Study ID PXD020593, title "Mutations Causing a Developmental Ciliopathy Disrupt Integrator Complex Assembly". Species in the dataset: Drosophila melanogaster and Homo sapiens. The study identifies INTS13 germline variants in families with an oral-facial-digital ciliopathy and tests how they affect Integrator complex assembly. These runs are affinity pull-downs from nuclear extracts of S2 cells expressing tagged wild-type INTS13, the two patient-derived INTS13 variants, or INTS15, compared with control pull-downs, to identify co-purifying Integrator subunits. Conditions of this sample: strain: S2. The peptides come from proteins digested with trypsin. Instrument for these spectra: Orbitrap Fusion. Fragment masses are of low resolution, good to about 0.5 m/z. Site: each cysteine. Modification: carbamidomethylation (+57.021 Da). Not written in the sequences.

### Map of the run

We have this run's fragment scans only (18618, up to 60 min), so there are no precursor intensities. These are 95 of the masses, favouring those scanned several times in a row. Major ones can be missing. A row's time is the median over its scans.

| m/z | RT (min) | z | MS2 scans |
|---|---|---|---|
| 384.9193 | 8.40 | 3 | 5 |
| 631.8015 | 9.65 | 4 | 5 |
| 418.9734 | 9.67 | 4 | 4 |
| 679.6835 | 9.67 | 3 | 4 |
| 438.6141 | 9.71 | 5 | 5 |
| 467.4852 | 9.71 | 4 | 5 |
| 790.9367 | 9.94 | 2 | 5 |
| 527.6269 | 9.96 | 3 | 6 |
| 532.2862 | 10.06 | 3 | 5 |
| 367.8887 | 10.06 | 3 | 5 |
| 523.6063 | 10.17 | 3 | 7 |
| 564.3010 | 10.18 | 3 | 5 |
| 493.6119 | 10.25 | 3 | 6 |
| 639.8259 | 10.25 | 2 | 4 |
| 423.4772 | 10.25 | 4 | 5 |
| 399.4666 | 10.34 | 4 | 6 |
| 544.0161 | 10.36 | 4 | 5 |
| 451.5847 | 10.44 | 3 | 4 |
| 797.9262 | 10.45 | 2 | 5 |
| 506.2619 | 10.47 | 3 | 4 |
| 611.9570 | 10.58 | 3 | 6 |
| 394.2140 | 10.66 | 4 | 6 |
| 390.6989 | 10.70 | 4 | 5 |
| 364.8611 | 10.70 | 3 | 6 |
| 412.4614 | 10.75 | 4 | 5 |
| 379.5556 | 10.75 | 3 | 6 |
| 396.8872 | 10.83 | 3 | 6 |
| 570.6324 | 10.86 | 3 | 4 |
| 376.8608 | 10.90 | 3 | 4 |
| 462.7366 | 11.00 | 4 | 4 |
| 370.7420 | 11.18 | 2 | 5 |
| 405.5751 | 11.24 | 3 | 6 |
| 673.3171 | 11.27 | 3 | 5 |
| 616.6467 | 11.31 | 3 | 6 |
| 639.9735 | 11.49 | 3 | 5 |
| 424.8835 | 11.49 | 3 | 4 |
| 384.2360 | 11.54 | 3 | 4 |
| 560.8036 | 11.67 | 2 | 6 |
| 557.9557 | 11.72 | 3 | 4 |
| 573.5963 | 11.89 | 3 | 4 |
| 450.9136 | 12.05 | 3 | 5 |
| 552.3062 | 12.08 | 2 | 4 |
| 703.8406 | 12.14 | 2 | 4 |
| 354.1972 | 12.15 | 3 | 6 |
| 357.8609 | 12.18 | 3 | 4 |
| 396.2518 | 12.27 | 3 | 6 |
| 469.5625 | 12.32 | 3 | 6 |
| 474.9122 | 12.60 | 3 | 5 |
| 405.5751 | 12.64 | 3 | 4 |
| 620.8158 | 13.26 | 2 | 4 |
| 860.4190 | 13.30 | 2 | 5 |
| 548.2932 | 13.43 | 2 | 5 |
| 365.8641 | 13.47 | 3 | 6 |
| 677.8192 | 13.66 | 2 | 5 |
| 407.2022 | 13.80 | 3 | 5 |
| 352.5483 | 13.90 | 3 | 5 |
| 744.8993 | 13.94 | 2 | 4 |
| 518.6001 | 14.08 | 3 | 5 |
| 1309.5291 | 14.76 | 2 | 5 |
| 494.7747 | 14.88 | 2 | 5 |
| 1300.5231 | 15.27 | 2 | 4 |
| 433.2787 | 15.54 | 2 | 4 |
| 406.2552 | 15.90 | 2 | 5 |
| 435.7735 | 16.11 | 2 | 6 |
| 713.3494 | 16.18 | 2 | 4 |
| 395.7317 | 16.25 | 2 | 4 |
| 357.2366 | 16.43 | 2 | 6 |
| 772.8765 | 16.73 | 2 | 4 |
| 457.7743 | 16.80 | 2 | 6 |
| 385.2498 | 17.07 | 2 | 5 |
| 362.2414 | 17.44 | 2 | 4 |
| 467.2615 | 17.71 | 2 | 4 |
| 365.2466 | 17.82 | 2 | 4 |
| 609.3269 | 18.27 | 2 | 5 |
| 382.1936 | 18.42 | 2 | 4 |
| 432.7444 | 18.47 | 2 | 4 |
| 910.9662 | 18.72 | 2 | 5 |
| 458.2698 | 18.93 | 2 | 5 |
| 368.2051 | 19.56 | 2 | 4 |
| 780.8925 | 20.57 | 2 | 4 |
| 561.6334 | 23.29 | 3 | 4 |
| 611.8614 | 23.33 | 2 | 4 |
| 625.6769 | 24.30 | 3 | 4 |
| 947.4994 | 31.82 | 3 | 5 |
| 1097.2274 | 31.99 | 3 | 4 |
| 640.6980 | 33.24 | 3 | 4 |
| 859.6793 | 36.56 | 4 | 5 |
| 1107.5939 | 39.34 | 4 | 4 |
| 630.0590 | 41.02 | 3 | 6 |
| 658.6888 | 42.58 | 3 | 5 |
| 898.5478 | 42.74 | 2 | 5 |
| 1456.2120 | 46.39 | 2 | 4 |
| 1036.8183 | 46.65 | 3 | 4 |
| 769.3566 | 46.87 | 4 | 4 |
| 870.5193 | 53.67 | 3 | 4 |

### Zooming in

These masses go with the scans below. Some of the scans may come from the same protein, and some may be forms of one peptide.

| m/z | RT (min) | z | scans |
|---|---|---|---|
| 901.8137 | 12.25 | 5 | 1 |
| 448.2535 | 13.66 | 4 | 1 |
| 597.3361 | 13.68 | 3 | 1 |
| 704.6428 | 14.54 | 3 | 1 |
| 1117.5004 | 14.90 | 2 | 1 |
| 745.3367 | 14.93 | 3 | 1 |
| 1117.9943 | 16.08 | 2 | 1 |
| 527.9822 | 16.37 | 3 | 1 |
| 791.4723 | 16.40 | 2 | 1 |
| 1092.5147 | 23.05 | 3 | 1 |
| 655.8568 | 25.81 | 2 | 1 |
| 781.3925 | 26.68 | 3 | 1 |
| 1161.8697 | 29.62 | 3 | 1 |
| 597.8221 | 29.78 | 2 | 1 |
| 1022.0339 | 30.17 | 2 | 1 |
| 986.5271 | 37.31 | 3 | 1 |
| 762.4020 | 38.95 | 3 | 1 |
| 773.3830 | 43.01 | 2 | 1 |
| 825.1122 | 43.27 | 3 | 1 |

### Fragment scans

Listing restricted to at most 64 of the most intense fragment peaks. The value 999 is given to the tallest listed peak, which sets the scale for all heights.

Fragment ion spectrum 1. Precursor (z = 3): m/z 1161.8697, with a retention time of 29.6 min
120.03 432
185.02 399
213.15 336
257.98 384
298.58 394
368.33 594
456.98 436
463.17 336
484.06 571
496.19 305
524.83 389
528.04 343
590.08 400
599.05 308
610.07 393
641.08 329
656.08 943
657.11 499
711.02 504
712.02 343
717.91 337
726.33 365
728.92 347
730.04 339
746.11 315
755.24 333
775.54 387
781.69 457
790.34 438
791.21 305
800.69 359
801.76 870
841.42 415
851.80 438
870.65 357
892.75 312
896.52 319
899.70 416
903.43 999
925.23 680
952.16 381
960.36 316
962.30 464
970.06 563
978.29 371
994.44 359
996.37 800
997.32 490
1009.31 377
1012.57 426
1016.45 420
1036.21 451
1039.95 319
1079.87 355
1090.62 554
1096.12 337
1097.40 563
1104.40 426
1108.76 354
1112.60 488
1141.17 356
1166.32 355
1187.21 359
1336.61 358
Candidate sequences:
1. GSGSGDEPTTSQATQSAGDAVQAVDGLAGLVGDDGHR (strong, 90%)
From: Uncharacterized protein, isoform C (Dmel\CG17233, Q9VWA0)
Assigned peaks: y4 (484.06); y5 (599.05); y6 (656.08); y7 (755.24); y9 (925.23); y10 (996.37); y12 (1166.32); b7 (590.08); b20(2+) (903.43); b12 or y23(2+) (1104.40); y6 M+1 (657.11); y10 M+1 (997.32)

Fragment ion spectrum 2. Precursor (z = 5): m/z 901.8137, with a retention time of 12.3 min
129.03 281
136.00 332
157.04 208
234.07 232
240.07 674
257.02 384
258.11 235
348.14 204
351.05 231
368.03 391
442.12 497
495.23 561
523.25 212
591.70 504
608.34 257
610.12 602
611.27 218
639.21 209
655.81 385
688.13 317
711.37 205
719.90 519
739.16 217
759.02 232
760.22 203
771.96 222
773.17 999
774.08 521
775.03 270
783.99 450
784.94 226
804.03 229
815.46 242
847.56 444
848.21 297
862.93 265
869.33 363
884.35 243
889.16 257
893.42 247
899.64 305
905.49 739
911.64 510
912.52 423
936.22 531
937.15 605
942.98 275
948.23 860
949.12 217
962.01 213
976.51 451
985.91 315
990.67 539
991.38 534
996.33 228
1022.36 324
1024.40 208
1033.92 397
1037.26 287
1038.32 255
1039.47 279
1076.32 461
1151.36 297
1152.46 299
Candidate sequences:
1. SPQEPQHHQLQQQQQQQQQHNQQQQQQNTYYDFNSK (very strong, 99%)
From: Uncharacterized protein, isoform C (Dmel\CG17233, Q9VWA0)
Assigned peaks: y2 (234.07); y3 (348.14); y4 (495.23); y5 (610.12); y6 (773.17); y7 (936.22); y8 (1037.26); y9 (1151.36); b4 (442.12); b10(2+) (591.70); b11(2+) (655.81); b12(2+) (719.90); b13(2+) (783.99); b21(3+) (862.93); b22(3+) (905.49); b23(3+) (948.23); b26(3+) (1076.32); y1-H2O (129.03); a6 (639.21); a2 or b3(2+) (157.04); imm. Y (136.00); y5 M+1 (611.27); y6 M+1 (774.08)

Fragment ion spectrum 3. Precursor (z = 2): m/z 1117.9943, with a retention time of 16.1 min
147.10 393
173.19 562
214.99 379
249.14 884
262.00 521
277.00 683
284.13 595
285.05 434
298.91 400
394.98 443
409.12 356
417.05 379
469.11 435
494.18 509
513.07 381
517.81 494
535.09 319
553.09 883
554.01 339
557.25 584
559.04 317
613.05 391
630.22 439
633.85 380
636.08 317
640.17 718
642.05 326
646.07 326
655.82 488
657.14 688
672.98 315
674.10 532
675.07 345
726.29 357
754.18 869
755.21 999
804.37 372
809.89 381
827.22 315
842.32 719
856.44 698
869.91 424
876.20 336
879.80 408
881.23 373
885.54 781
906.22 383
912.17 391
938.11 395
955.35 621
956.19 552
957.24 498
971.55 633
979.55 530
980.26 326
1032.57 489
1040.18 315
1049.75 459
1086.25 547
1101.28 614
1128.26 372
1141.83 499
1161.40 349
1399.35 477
Candidate sequences:
1. YLNNSVANSSTQSN(+0.98)NSGSFDK (very weak, 20%)
2. YLNN(+0.98)SVANSSTQSNNSGSFDK (very weak, 20%)
3. YLN(+0.98)NSVANSSTQSNNSGSFDK (very weak, 10%)
4. YLNNSVANSSTQSNN(+0.98)SGSFDK (very weak, 10%)
From: Protein claret segregational (ncd, P20480), if the peptide is right
Assigned peaks (top candidate): y1 (147.10); y2 (262.00); y3 (409.12); y5 (553.09); y6 (640.17); y7 (754.18); b2 (277.00); b8 (876.20); y5 M+1 (554.01)

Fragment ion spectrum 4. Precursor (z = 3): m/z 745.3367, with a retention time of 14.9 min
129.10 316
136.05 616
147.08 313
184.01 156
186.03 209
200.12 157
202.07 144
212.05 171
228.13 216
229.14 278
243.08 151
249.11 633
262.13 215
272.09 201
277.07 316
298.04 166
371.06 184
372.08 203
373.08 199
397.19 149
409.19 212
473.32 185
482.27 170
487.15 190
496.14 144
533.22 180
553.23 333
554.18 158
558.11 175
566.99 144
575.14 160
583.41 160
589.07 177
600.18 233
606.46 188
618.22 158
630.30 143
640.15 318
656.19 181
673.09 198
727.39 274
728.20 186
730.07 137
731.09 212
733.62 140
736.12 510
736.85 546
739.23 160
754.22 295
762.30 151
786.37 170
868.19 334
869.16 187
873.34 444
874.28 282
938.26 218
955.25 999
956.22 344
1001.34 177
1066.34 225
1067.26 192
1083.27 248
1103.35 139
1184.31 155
Candidate sequences:
1. YLNNSVANSSTQSNNSGSFDK (very strong, 99%)
From: Protein claret segregational (ncd, P20480)
Assigned peaks: y1 (147.08); y2 (262.13); y3 (409.19); y4 (496.14); y5 (553.23); y6 (640.15); y7 (754.22); y8 (868.19); y9 (955.25); y10 (1083.27); y11 (1184.31); y14(2+) (736.85); b2 (277.07); b7 (762.30); y1-H2O (129.10); y9-NH3 (938.26); b4-H2O (487.15); b5-NH3 (575.14); a2 (249.11); imm. Y (136.05); y5 M+1 (554.18); y8 M+1 (869.16); y9 M+1 (956.22)

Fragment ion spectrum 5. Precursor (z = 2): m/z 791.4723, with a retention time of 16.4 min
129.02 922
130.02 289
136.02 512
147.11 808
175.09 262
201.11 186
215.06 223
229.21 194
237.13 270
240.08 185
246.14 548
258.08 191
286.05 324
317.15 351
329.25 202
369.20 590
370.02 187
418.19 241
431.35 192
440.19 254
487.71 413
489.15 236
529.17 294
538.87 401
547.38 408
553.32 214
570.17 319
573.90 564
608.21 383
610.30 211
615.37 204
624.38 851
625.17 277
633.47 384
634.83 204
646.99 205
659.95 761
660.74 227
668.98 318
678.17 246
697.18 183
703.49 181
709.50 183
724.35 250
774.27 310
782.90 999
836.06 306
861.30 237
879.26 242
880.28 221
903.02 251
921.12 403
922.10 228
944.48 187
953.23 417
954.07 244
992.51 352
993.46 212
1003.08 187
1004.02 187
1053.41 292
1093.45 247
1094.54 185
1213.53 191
Candidate sequences:
1. LVRPAAPSSITATAVK (very strong, 99%)
From: Protein claret segregational (ncd, P20480)
Assigned peaks: y1 (147.11); y2 (246.14); y3 (317.15); y4 (418.19); y5 (489.15); y7 (703.49); y10(2+) (487.71); y13 (1213.53); b3 (369.20); b6 (608.21); b9(2+) (440.19); b10 (992.51); b11 (1093.45); b11(2+) (547.38); b13(2+) (633.47); b14(2+) (668.98); y1-H2O (129.02); b3 M+1 (370.02); b10 M+1 (993.46); b11 M+1 (1094.54)

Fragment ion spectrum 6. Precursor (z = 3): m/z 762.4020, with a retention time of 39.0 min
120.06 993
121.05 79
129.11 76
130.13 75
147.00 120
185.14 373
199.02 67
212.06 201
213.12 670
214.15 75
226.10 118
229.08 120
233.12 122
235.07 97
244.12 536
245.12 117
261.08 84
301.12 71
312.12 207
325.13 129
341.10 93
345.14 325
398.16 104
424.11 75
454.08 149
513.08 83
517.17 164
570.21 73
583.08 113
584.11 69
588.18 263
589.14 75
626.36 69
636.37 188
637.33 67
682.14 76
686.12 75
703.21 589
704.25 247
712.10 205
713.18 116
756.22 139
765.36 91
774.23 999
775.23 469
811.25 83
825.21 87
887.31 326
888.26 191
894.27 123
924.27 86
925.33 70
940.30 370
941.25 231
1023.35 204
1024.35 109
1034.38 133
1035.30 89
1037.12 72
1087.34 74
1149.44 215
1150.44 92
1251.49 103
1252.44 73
Candidate sequences:
1. VIVPNIEEELDFLADATATPK (very strong, 99%)
From: Uncharacterized protein, isoform C (Dmel\CG17233, Q9VWA0)
Assigned peaks: y1 (147.00); y2 (244.12); y3 (345.14); y5 (517.17); y6 (588.18); y7 (703.21); y8 (774.23); y9 (887.31); y10 (1034.38); y11 (1149.44); y15(2+) (825.21); y19(2+) (1037.12); b2 (213.12); b3 (312.12); b6 (636.37); b7 (765.36); b8 (894.27); b9 (1023.35); b11 (1251.49); b11(2+) (626.36); y1-H2O (129.11); y2-H2O (226.10); y4-H2O (398.16); y6-H2O (570.21); y7-NH3 (686.12); a2 (185.14); imm. F (120.06); y6 M+1 (589.14); b6 M+1 (637.33); y7 M+1 (704.25); y8 M+1 (775.23); y9 M+1 (888.26); b9 M+1 (1024.35); y10 M+1 (1035.30); y11 M+1 (1150.44); b11 M+1 (1252.44)

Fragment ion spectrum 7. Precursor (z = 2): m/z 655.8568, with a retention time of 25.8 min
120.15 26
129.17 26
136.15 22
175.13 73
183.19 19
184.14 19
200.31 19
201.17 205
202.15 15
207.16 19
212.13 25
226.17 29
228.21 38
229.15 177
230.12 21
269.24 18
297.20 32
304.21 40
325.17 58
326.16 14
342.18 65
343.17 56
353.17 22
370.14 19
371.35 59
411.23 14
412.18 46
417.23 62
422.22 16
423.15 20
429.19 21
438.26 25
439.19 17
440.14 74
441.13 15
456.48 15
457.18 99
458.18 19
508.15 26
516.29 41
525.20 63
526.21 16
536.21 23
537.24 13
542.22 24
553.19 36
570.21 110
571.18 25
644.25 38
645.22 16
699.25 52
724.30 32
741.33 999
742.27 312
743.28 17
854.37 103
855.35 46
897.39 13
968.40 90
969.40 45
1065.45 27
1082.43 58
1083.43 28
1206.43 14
Candidate sequences:
1. DLNNLPQVLER (very strong, 99%)
From: Protein claret segregational (ncd, P20480)
Assigned peaks: y1 (175.13); y2 (304.21); y3 (417.23); y4 (516.29); y5 (644.25); y6 (741.33); y6(2+) (371.35); y7 (854.37); y8 (968.40); y9 (1082.43); b2 (229.15); b4 (457.18); b5 (570.21); y6-NH3 (724.30); y9-NH3 (1065.45); b3-H2O (325.17); b4-NH3 (440.14); b5-NH3 (553.19); a2 (201.17); a4 (429.19); b4-NH3 M+1 (441.13); b4 M+1 (458.18); b5 M+1 (571.18); y5 M+1 (645.22); y6 M+1 (742.27); y7 M+1 (855.35); y8 M+1 (969.40); y9 M+1 (1083.43)

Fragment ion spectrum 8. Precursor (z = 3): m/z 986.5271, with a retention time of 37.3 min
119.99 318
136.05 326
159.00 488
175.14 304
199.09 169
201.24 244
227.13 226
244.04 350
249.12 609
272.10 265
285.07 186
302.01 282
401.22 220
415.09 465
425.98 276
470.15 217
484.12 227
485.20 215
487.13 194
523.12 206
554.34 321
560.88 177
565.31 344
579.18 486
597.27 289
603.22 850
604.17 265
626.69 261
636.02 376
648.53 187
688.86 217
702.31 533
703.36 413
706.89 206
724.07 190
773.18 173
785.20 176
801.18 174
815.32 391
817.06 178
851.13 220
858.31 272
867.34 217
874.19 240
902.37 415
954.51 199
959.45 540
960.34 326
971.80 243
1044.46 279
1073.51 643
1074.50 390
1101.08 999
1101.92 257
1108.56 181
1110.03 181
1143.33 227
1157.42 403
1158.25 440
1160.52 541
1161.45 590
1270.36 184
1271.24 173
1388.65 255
Candidate sequences:
1. YLASGSVDHNIIIWDLSNGSLVTTLLR (very strong, 99%)
From: Transcription initiation factor TFIID subunit 5 (Taf5, P49846)
Assigned peaks: y1 (175.14); y3 (401.22); y3(2+) (201.24); y5 (603.22); y5(2+) (302.01); y6 (702.31); y7 (815.32); y8 (902.37); y9 (959.45); y10 (1073.51); y11 (1160.52); y13 (1388.65); b6 (579.18); b10 (1044.46); b10(2+) (523.12); b11 (1157.42); b12(2+) (636.02); b14(2+) (785.20); y4-H2O (484.12); a2 (249.12); imm. Y (136.05); imm. W (159.00); y5 M+1 (604.17); y9 M+1 (960.34); y10 M+1 (1074.50)

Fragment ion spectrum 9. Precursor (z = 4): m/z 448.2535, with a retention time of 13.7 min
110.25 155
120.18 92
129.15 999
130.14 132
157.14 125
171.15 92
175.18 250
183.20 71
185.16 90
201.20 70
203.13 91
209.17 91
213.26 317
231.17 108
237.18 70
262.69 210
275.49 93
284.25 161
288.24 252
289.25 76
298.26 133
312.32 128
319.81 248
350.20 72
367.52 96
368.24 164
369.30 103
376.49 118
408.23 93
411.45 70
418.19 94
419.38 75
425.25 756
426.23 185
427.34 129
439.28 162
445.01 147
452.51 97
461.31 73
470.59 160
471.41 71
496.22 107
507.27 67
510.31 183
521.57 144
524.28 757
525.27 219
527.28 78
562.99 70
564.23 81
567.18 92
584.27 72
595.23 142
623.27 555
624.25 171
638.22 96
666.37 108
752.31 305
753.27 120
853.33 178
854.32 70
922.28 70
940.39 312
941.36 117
Candidate sequences:
1. VKTEHAALSTEVVHLR (very strong, 99%)
From: Protein claret segregational (ncd, P20480)
Assigned peaks: y1 (175.18); y2 (288.24); y3 (425.25); y3(2+) (213.26); y4 (524.28); y4(2+) (262.69); y5 (623.27); y6 (752.31); y7 (853.33); y8 (940.39); y8(2+) (470.59); y9(2+) (527.28); y10(2+) (562.99); y12(3+) (445.01); b5 (595.23); b5(2+) (298.26); b6 (666.37); b8(3+) (284.25); b11(2+) (584.27); y3-NH3 (408.23); y4-NH3 (507.27); y3 M+1 (426.23); y4 M+1 (525.27); y5 M+1 (624.25); y6 M+1 (753.27); y7 M+1 (854.32); y8 M+1 (941.36)

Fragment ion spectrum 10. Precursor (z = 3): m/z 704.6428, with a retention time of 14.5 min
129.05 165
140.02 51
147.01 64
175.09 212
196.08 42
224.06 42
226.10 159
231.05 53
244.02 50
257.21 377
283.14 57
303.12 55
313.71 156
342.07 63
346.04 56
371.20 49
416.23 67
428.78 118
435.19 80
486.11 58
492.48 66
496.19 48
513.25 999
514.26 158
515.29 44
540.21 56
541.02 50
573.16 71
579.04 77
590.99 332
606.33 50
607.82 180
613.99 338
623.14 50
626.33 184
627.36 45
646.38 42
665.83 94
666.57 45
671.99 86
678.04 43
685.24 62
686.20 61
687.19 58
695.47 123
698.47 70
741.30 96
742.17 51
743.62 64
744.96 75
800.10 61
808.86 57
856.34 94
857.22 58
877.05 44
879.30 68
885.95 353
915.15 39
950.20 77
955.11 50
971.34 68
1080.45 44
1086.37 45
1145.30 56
Candidate sequences: no peptide assigned

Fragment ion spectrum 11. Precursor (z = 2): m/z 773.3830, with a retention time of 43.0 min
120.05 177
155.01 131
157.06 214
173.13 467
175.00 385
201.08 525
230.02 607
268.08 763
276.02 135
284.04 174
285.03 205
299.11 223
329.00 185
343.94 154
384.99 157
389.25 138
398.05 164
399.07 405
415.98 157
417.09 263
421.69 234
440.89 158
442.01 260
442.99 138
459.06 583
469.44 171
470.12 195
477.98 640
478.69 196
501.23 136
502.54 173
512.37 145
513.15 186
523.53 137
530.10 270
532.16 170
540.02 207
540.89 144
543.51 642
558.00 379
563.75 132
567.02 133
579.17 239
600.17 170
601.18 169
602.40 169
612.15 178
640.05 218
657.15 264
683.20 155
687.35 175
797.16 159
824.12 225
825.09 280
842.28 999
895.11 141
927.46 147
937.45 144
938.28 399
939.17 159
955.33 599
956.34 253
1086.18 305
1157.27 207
Candidate sequences:
1. NDNDVVNAIMALTVG (very strong, 99%)
From: GH09281p (gNacalpha, Q9VPV7)
Assigned peaks: y2 (175.00); y3 (276.02); y4 (389.25); b2 (230.02); b3 (343.94); b4 (459.06); b5 (558.00); b6 (657.15); b8 (842.28); b9 (955.33); y2-H2O (157.06); b4-NH3 (442.01); b5-H2O (540.02); b9-NH3 (938.28); a5 (530.10); b9-NH3 M+1 (939.17); b9 M+1 (956.34)

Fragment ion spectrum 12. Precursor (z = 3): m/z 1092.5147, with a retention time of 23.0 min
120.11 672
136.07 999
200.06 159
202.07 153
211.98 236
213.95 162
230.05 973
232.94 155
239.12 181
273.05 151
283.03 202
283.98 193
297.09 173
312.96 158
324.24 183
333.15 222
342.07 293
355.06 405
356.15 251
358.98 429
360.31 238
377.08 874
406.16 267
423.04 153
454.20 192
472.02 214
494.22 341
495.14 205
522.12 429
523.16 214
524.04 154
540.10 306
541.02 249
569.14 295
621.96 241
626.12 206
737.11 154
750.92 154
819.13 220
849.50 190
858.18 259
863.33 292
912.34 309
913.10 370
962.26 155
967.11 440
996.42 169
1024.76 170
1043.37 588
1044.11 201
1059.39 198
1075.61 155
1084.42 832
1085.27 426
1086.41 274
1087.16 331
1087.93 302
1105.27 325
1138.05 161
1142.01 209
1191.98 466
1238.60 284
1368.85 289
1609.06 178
Candidate sequences:
1. QTFYPASVVDGEQLQLQEHNQNQSQSSGR (strong, 90%)
From: Uncharacterized protein, isoform C (Dmel\CG17233, Q9VWA0)
Assigned peaks: y4 (406.16); y8 (863.33); y10 (1105.27); y11(2+) (621.96); y19(2+) (1084.42); y20(2+) (1142.01); y21(2+) (1191.98); y25(2+) (1368.85); y25(3+) (913.10); y26(3+) (967.11); b2 (230.05); b3 (377.08); b4 (540.10); y2-H2O (213.95); y19-H2O(2+) (1075.61); b2-H2O (211.98); b4-H2O (522.12); a2 (202.07); imm. F (120.11); imm. Y (136.07)

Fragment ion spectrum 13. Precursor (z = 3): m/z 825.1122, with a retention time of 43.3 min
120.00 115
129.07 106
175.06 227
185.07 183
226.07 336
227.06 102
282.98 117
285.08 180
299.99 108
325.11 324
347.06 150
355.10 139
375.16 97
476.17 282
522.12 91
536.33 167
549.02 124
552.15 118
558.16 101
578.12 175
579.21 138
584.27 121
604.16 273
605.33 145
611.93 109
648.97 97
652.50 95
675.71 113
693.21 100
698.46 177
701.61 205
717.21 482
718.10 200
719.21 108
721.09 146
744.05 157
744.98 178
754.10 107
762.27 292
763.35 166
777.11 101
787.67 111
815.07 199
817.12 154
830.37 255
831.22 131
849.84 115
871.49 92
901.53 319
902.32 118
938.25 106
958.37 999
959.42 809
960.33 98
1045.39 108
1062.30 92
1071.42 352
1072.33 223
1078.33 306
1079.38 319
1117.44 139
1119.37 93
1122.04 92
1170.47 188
Candidate sequences:
1. SGSAFQAIANMPQVIGALLQTTVR (very strong, 99%)
From: LD32974p (Dmel\CG12253, Q9VKM0)
Assigned peaks: y1 (175.06); y3 (375.16); y4 (476.17); y5 (604.16); y6 (717.21); y7 (830.37); y8 (901.53); y9 (958.37); y10 (1071.42); y10(2+) (536.33); y11 (1170.47); y13(2+) (698.46); b6 (578.12); b7(2+) (325.11); b8 (762.27); b11 (1078.33); b13(2+) (652.50); b14(2+) (701.61); imm. F (120.00); y5 M+1 (605.33); y6 M+1 (718.10); b8 M+1 (763.35); y7 M+1 (831.22); y10 M+1 (1072.33)

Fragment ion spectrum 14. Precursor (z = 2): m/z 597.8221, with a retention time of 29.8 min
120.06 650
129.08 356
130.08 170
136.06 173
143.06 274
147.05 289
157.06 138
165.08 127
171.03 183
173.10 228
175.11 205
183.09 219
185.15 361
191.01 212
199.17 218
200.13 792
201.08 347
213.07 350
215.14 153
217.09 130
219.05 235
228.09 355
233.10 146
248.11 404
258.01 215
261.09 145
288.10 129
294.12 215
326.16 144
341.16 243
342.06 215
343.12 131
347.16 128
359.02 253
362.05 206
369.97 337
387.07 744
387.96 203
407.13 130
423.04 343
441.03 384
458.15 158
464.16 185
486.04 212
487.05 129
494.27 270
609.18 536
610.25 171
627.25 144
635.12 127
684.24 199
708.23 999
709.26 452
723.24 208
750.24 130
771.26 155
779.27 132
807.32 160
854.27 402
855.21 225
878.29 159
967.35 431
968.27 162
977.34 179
Candidate sequences:
1. NLLMCVGLFK (very strong, 99%)
From: Transcription initiation factor TFIID subunit 5 (Taf5, P49846)
Assigned peaks: y1 (147.05); y2 (294.12); y3 (407.13); y4 (464.16); y6 (723.24); y7 (854.27); y8 (967.35); b2 (228.09); b3 (341.16); y1-H2O (129.08); b7-NH3 (771.26); a2 (200.13); imm. F (120.06); y7 M+1 (855.21); y8 M+1 (968.27)

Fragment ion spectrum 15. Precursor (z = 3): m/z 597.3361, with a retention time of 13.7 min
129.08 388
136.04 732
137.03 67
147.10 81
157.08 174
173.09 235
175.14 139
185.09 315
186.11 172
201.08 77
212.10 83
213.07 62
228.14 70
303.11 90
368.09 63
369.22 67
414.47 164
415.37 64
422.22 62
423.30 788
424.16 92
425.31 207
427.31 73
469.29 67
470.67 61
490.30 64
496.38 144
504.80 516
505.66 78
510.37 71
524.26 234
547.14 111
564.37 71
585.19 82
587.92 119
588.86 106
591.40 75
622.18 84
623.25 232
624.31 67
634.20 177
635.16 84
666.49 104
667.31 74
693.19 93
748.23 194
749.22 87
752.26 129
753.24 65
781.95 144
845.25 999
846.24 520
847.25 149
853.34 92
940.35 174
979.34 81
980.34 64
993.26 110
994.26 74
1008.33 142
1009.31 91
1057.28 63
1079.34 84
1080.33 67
The same neutral mass as scan 9, in a different charge state and at about the same time. Recurring here: scan 9's y1, y3, y4, y5, y6, y7, y8 and y8(2+).
Candidate sequences:
1. VKTEHAALSTEVVHLR (very strong, 99%)
From: Protein claret segregational (ncd, P20480)
Assigned peaks: y1 (175.14); y3 (425.31); y4 (524.26); y5 (623.25); y6 (752.26); y7 (853.34); y7(2+) (427.31); y8 (940.35); y8(2+) (470.67); y14(2+) (781.95); y15(3+) (564.37); b2 (228.14); b7(2+) (369.22); b9(2+) (469.29); b12(2+) (634.20); b12(3+) (423.30); y1-H2O (157.08); precursor-H2O(3+) (591.40); y5 M+1 (624.31); y6 M+1 (753.24)

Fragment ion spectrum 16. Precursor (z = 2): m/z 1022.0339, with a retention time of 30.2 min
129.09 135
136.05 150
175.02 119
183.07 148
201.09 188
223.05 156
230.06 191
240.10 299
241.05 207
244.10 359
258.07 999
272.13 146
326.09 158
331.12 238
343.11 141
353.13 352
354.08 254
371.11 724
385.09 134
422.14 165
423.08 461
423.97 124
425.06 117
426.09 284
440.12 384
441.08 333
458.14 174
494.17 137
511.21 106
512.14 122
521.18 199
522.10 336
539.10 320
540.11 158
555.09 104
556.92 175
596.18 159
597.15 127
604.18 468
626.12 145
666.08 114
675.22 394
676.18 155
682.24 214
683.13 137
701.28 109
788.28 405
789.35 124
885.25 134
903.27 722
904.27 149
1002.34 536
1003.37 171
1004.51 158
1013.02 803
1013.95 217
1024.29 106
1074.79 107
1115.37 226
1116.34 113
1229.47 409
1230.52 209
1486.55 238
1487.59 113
Candidate sequences:
1. QEISVGSINLVDLAGSESPK (very strong, 99%)
From: Protein claret segregational (ncd, P20480)
Assigned peaks: y2 (244.10); y3 (331.12); y6 (604.18); y7 (675.22); y8 (788.28); y9 (903.27); y10 (1002.34); y11 (1115.37); y12 (1229.47); y15 (1486.55); b2 (258.07); b3 (371.11); b4 (458.14); b7 (701.28); y1-H2O (129.09); y9-H2O (885.25); b2-H2O (240.10); b3-H2O (353.13); b4-H2O (440.12); b5-H2O (539.10); b6-H2O (596.18); b10-NH3 (1024.29); a2 (230.06); a3 (343.11); precursor-H2O(2+) (1013.02); y7 M+1 (676.18); y8 M+1 (789.35); y9 M+1 (904.27); y10 M+1 (1003.37); y11 M+1 (1116.34); y12 M+1 (1230.52); y15 M+1 (1487.59)

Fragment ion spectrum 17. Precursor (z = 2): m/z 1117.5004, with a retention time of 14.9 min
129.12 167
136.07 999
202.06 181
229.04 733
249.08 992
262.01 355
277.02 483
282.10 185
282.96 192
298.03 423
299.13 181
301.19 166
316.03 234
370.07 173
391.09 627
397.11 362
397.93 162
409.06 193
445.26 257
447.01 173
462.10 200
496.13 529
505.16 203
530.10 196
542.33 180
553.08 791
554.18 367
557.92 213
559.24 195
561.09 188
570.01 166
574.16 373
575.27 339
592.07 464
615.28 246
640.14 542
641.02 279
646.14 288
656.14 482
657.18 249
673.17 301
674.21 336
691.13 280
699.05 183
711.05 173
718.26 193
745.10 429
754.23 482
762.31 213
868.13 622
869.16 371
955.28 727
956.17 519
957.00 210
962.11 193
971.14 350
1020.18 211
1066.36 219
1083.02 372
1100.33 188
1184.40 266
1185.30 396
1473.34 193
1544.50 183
The same neutral mass as scan 4, in a different charge state and at about the same time. The peaks in common include that scan's y3, y4, y5, y6, y7, y8, y9 and y11.
Candidate sequences:
1. YLNNSVANSSTQSNNSGSFDK (very strong, 99%)
From: Protein claret segregational (ncd, P20480)
Assigned peaks: y2 (262.01); y3 (409.06); y4 (496.13); y5 (553.08); y6 (640.14); y7 (754.23); y8 (868.13); y9 (955.28); y10(2+) (542.33); y11 (1184.40); b2 (277.02); b3 (391.09); b4 (505.16); b5 (592.07); b6 (691.13); b7 (762.31); y10-NH3 (1066.36); b5-H2O (574.16); b6-H2O (673.17); b6-NH3 (674.21); a2 (249.08); y5 M+1 (554.18); y6 M+1 (641.02); y8 M+1 (869.16); y9 M+1 (956.17)

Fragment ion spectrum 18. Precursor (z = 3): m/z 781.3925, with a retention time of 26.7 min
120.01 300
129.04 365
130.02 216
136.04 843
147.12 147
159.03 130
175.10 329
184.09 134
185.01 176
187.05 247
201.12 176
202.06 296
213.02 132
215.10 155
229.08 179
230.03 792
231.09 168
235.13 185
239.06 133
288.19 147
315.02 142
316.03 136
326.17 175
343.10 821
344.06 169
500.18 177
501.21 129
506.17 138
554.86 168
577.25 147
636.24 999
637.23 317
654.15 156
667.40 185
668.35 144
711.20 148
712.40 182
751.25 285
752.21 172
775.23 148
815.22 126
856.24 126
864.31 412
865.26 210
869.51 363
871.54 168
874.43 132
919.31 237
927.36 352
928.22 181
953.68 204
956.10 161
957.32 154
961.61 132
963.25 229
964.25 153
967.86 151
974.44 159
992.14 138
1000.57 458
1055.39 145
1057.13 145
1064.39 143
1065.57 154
Candidate sequences:
1. NDIYVSNITEETVLDPNHLR (very strong, 99%)
From: Protein claret segregational (ncd, P20480)
Assigned peaks: y1 (175.10); y2 (288.19); y5 (636.24); y6 (751.25); y7 (864.31); y8 (963.25); y9 (1064.39); y12(2+) (712.40); y15(2+) (869.51); y17(2+) (1000.57); y17(3+) (667.40); y18(2+) (1057.13); b2 (230.03); b3 (343.10); b4 (506.17); b8 (919.31); a2 (202.06); a3 (315.02); b2-NH3 or y3(2+) (213.02); imm. Y (136.04); y5 M+1 (637.23); y6 M+1 (752.21); y7 M+1 (865.26); y8 M+1 (964.25)

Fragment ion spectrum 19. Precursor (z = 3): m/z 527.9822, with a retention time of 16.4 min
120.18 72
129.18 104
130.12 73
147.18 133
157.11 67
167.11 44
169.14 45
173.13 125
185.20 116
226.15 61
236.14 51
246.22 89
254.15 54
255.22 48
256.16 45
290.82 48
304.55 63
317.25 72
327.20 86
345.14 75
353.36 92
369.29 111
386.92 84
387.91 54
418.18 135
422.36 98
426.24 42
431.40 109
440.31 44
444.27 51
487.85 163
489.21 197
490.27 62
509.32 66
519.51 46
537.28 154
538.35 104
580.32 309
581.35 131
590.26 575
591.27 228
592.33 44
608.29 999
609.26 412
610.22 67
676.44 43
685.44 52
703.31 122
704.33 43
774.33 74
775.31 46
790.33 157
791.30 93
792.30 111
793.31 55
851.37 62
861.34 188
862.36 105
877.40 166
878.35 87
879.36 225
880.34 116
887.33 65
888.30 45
The same neutral mass as scan 5, at another charge and at about the same time. Shared peaks include that scan's b3, b6, b9(2+), y2, y3, y4, y5 and y7.
Candidate sequences:
1. LVRPAAPSSITATAVK (very strong, 99%)
From: Protein claret segregational (ncd, P20480)
Assigned peaks: y2 (246.22); y3 (317.25); y4 (418.18); y5 (489.21); y6 (590.26); y7 (703.31); y8 (790.33); y9 (877.40); b3 (369.29); b3(2+) (185.20); b5 (537.28); b6 (608.29); b7(2+) (353.36); b8 (792.30); b9 (879.36); b9(2+) (440.31); b8-H2O (774.33); b9-H2O(2+) (431.40); a6 (580.32); y10(2+) or b10-H2O(2+) (487.85); y5 M+1 (490.27); b6 M+1 (609.26); y7 M+1 (704.33); b8-H2O M+1 (775.31); y8 M+1 (791.30); b8 M+1 (793.31); y9 M+1 (878.35); b9 M+1 (880.34)

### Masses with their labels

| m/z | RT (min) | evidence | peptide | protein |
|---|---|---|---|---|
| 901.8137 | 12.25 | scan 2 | SPQEPQHHQLQQQQQQQQQHNQQQQQQNTYYDFNSK | Uncharacterized protein, isoform C (Q9VWA0) |
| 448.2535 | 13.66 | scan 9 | VKTEHAALSTEVVHLR | ncd |
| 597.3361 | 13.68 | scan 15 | VKTEHAALSTEVVHLR | ncd |
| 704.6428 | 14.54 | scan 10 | unknown | - |
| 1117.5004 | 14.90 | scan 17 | YLNNSVANSSTQSNNSGSFDK | ncd |
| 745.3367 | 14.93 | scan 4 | YLNNSVANSSTQSNNSGSFDK | ncd |
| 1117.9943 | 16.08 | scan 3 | YLNNSVANSSTQSN(+0.98)NSGSFDK (only a guess) | ncd, if the peptide is right |
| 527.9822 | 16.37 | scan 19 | LVRPAAPSSITATAVK | ncd |
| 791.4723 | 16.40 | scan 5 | LVRPAAPSSITATAVK | ncd |
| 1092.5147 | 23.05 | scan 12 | QTFYPASVVDGEQLQLQEHNQNQSQSSGR | Uncharacterized protein, isoform C (Q9VWA0) |
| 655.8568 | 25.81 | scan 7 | DLNNLPQVLER | ncd |
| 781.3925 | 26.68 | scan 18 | NDIYVSNITEETVLDPNHLR | ncd |
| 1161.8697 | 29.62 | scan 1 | GSGSGDEPTTSQATQSAGDAVQAVDGLAGLVGDDGHR | Uncharacterized protein, isoform C (Q9VWA0) |
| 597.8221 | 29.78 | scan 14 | NLLMCVGLFK | Taf5 |
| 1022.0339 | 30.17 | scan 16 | QEISVGSINLVDLAGSESPK | ncd |
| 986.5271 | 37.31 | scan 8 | YLASGSVDHNIIIWDLSNGSLVTTLLR | Taf5 |
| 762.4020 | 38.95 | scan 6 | VIVPNIEEELDFLADATATPK | Uncharacterized protein, isoform C (Q9VWA0) |
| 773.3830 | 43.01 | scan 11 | NDNDVVNAIMALTVG | gNacalpha |
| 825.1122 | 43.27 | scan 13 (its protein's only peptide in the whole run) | SGSAFQAIANMPQVIGALLQTTVR | LD32974p (Q9VKM0) (rests on one peptide) |

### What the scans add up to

- Scans 1, 2, 6 and 12: 4 peptides of Uncharacterized protein, isoform C (Dmel\CG17233, Q9VWA0). These scans cover residues 449-477, 537-572, 727-747 and 878-914 of its 1465 residues.
- Scans 4, 5, 7, 9, 15, 16, 17, 18 and 19: 6 peptides of Protein claret segregational (ncd, P20480). These scans cover residues 60-70, 136-151, 289-304, 510-529, 569-588 and 680-700 of its 700 residues. Scan 3 may belong here too.
- Scans 8 and 14: 2 peptides of Transcription initiation factor TFIID subunit 5 (Taf5, P49846). These scans cover residues 590-616 and 694-703 of its 704 residues.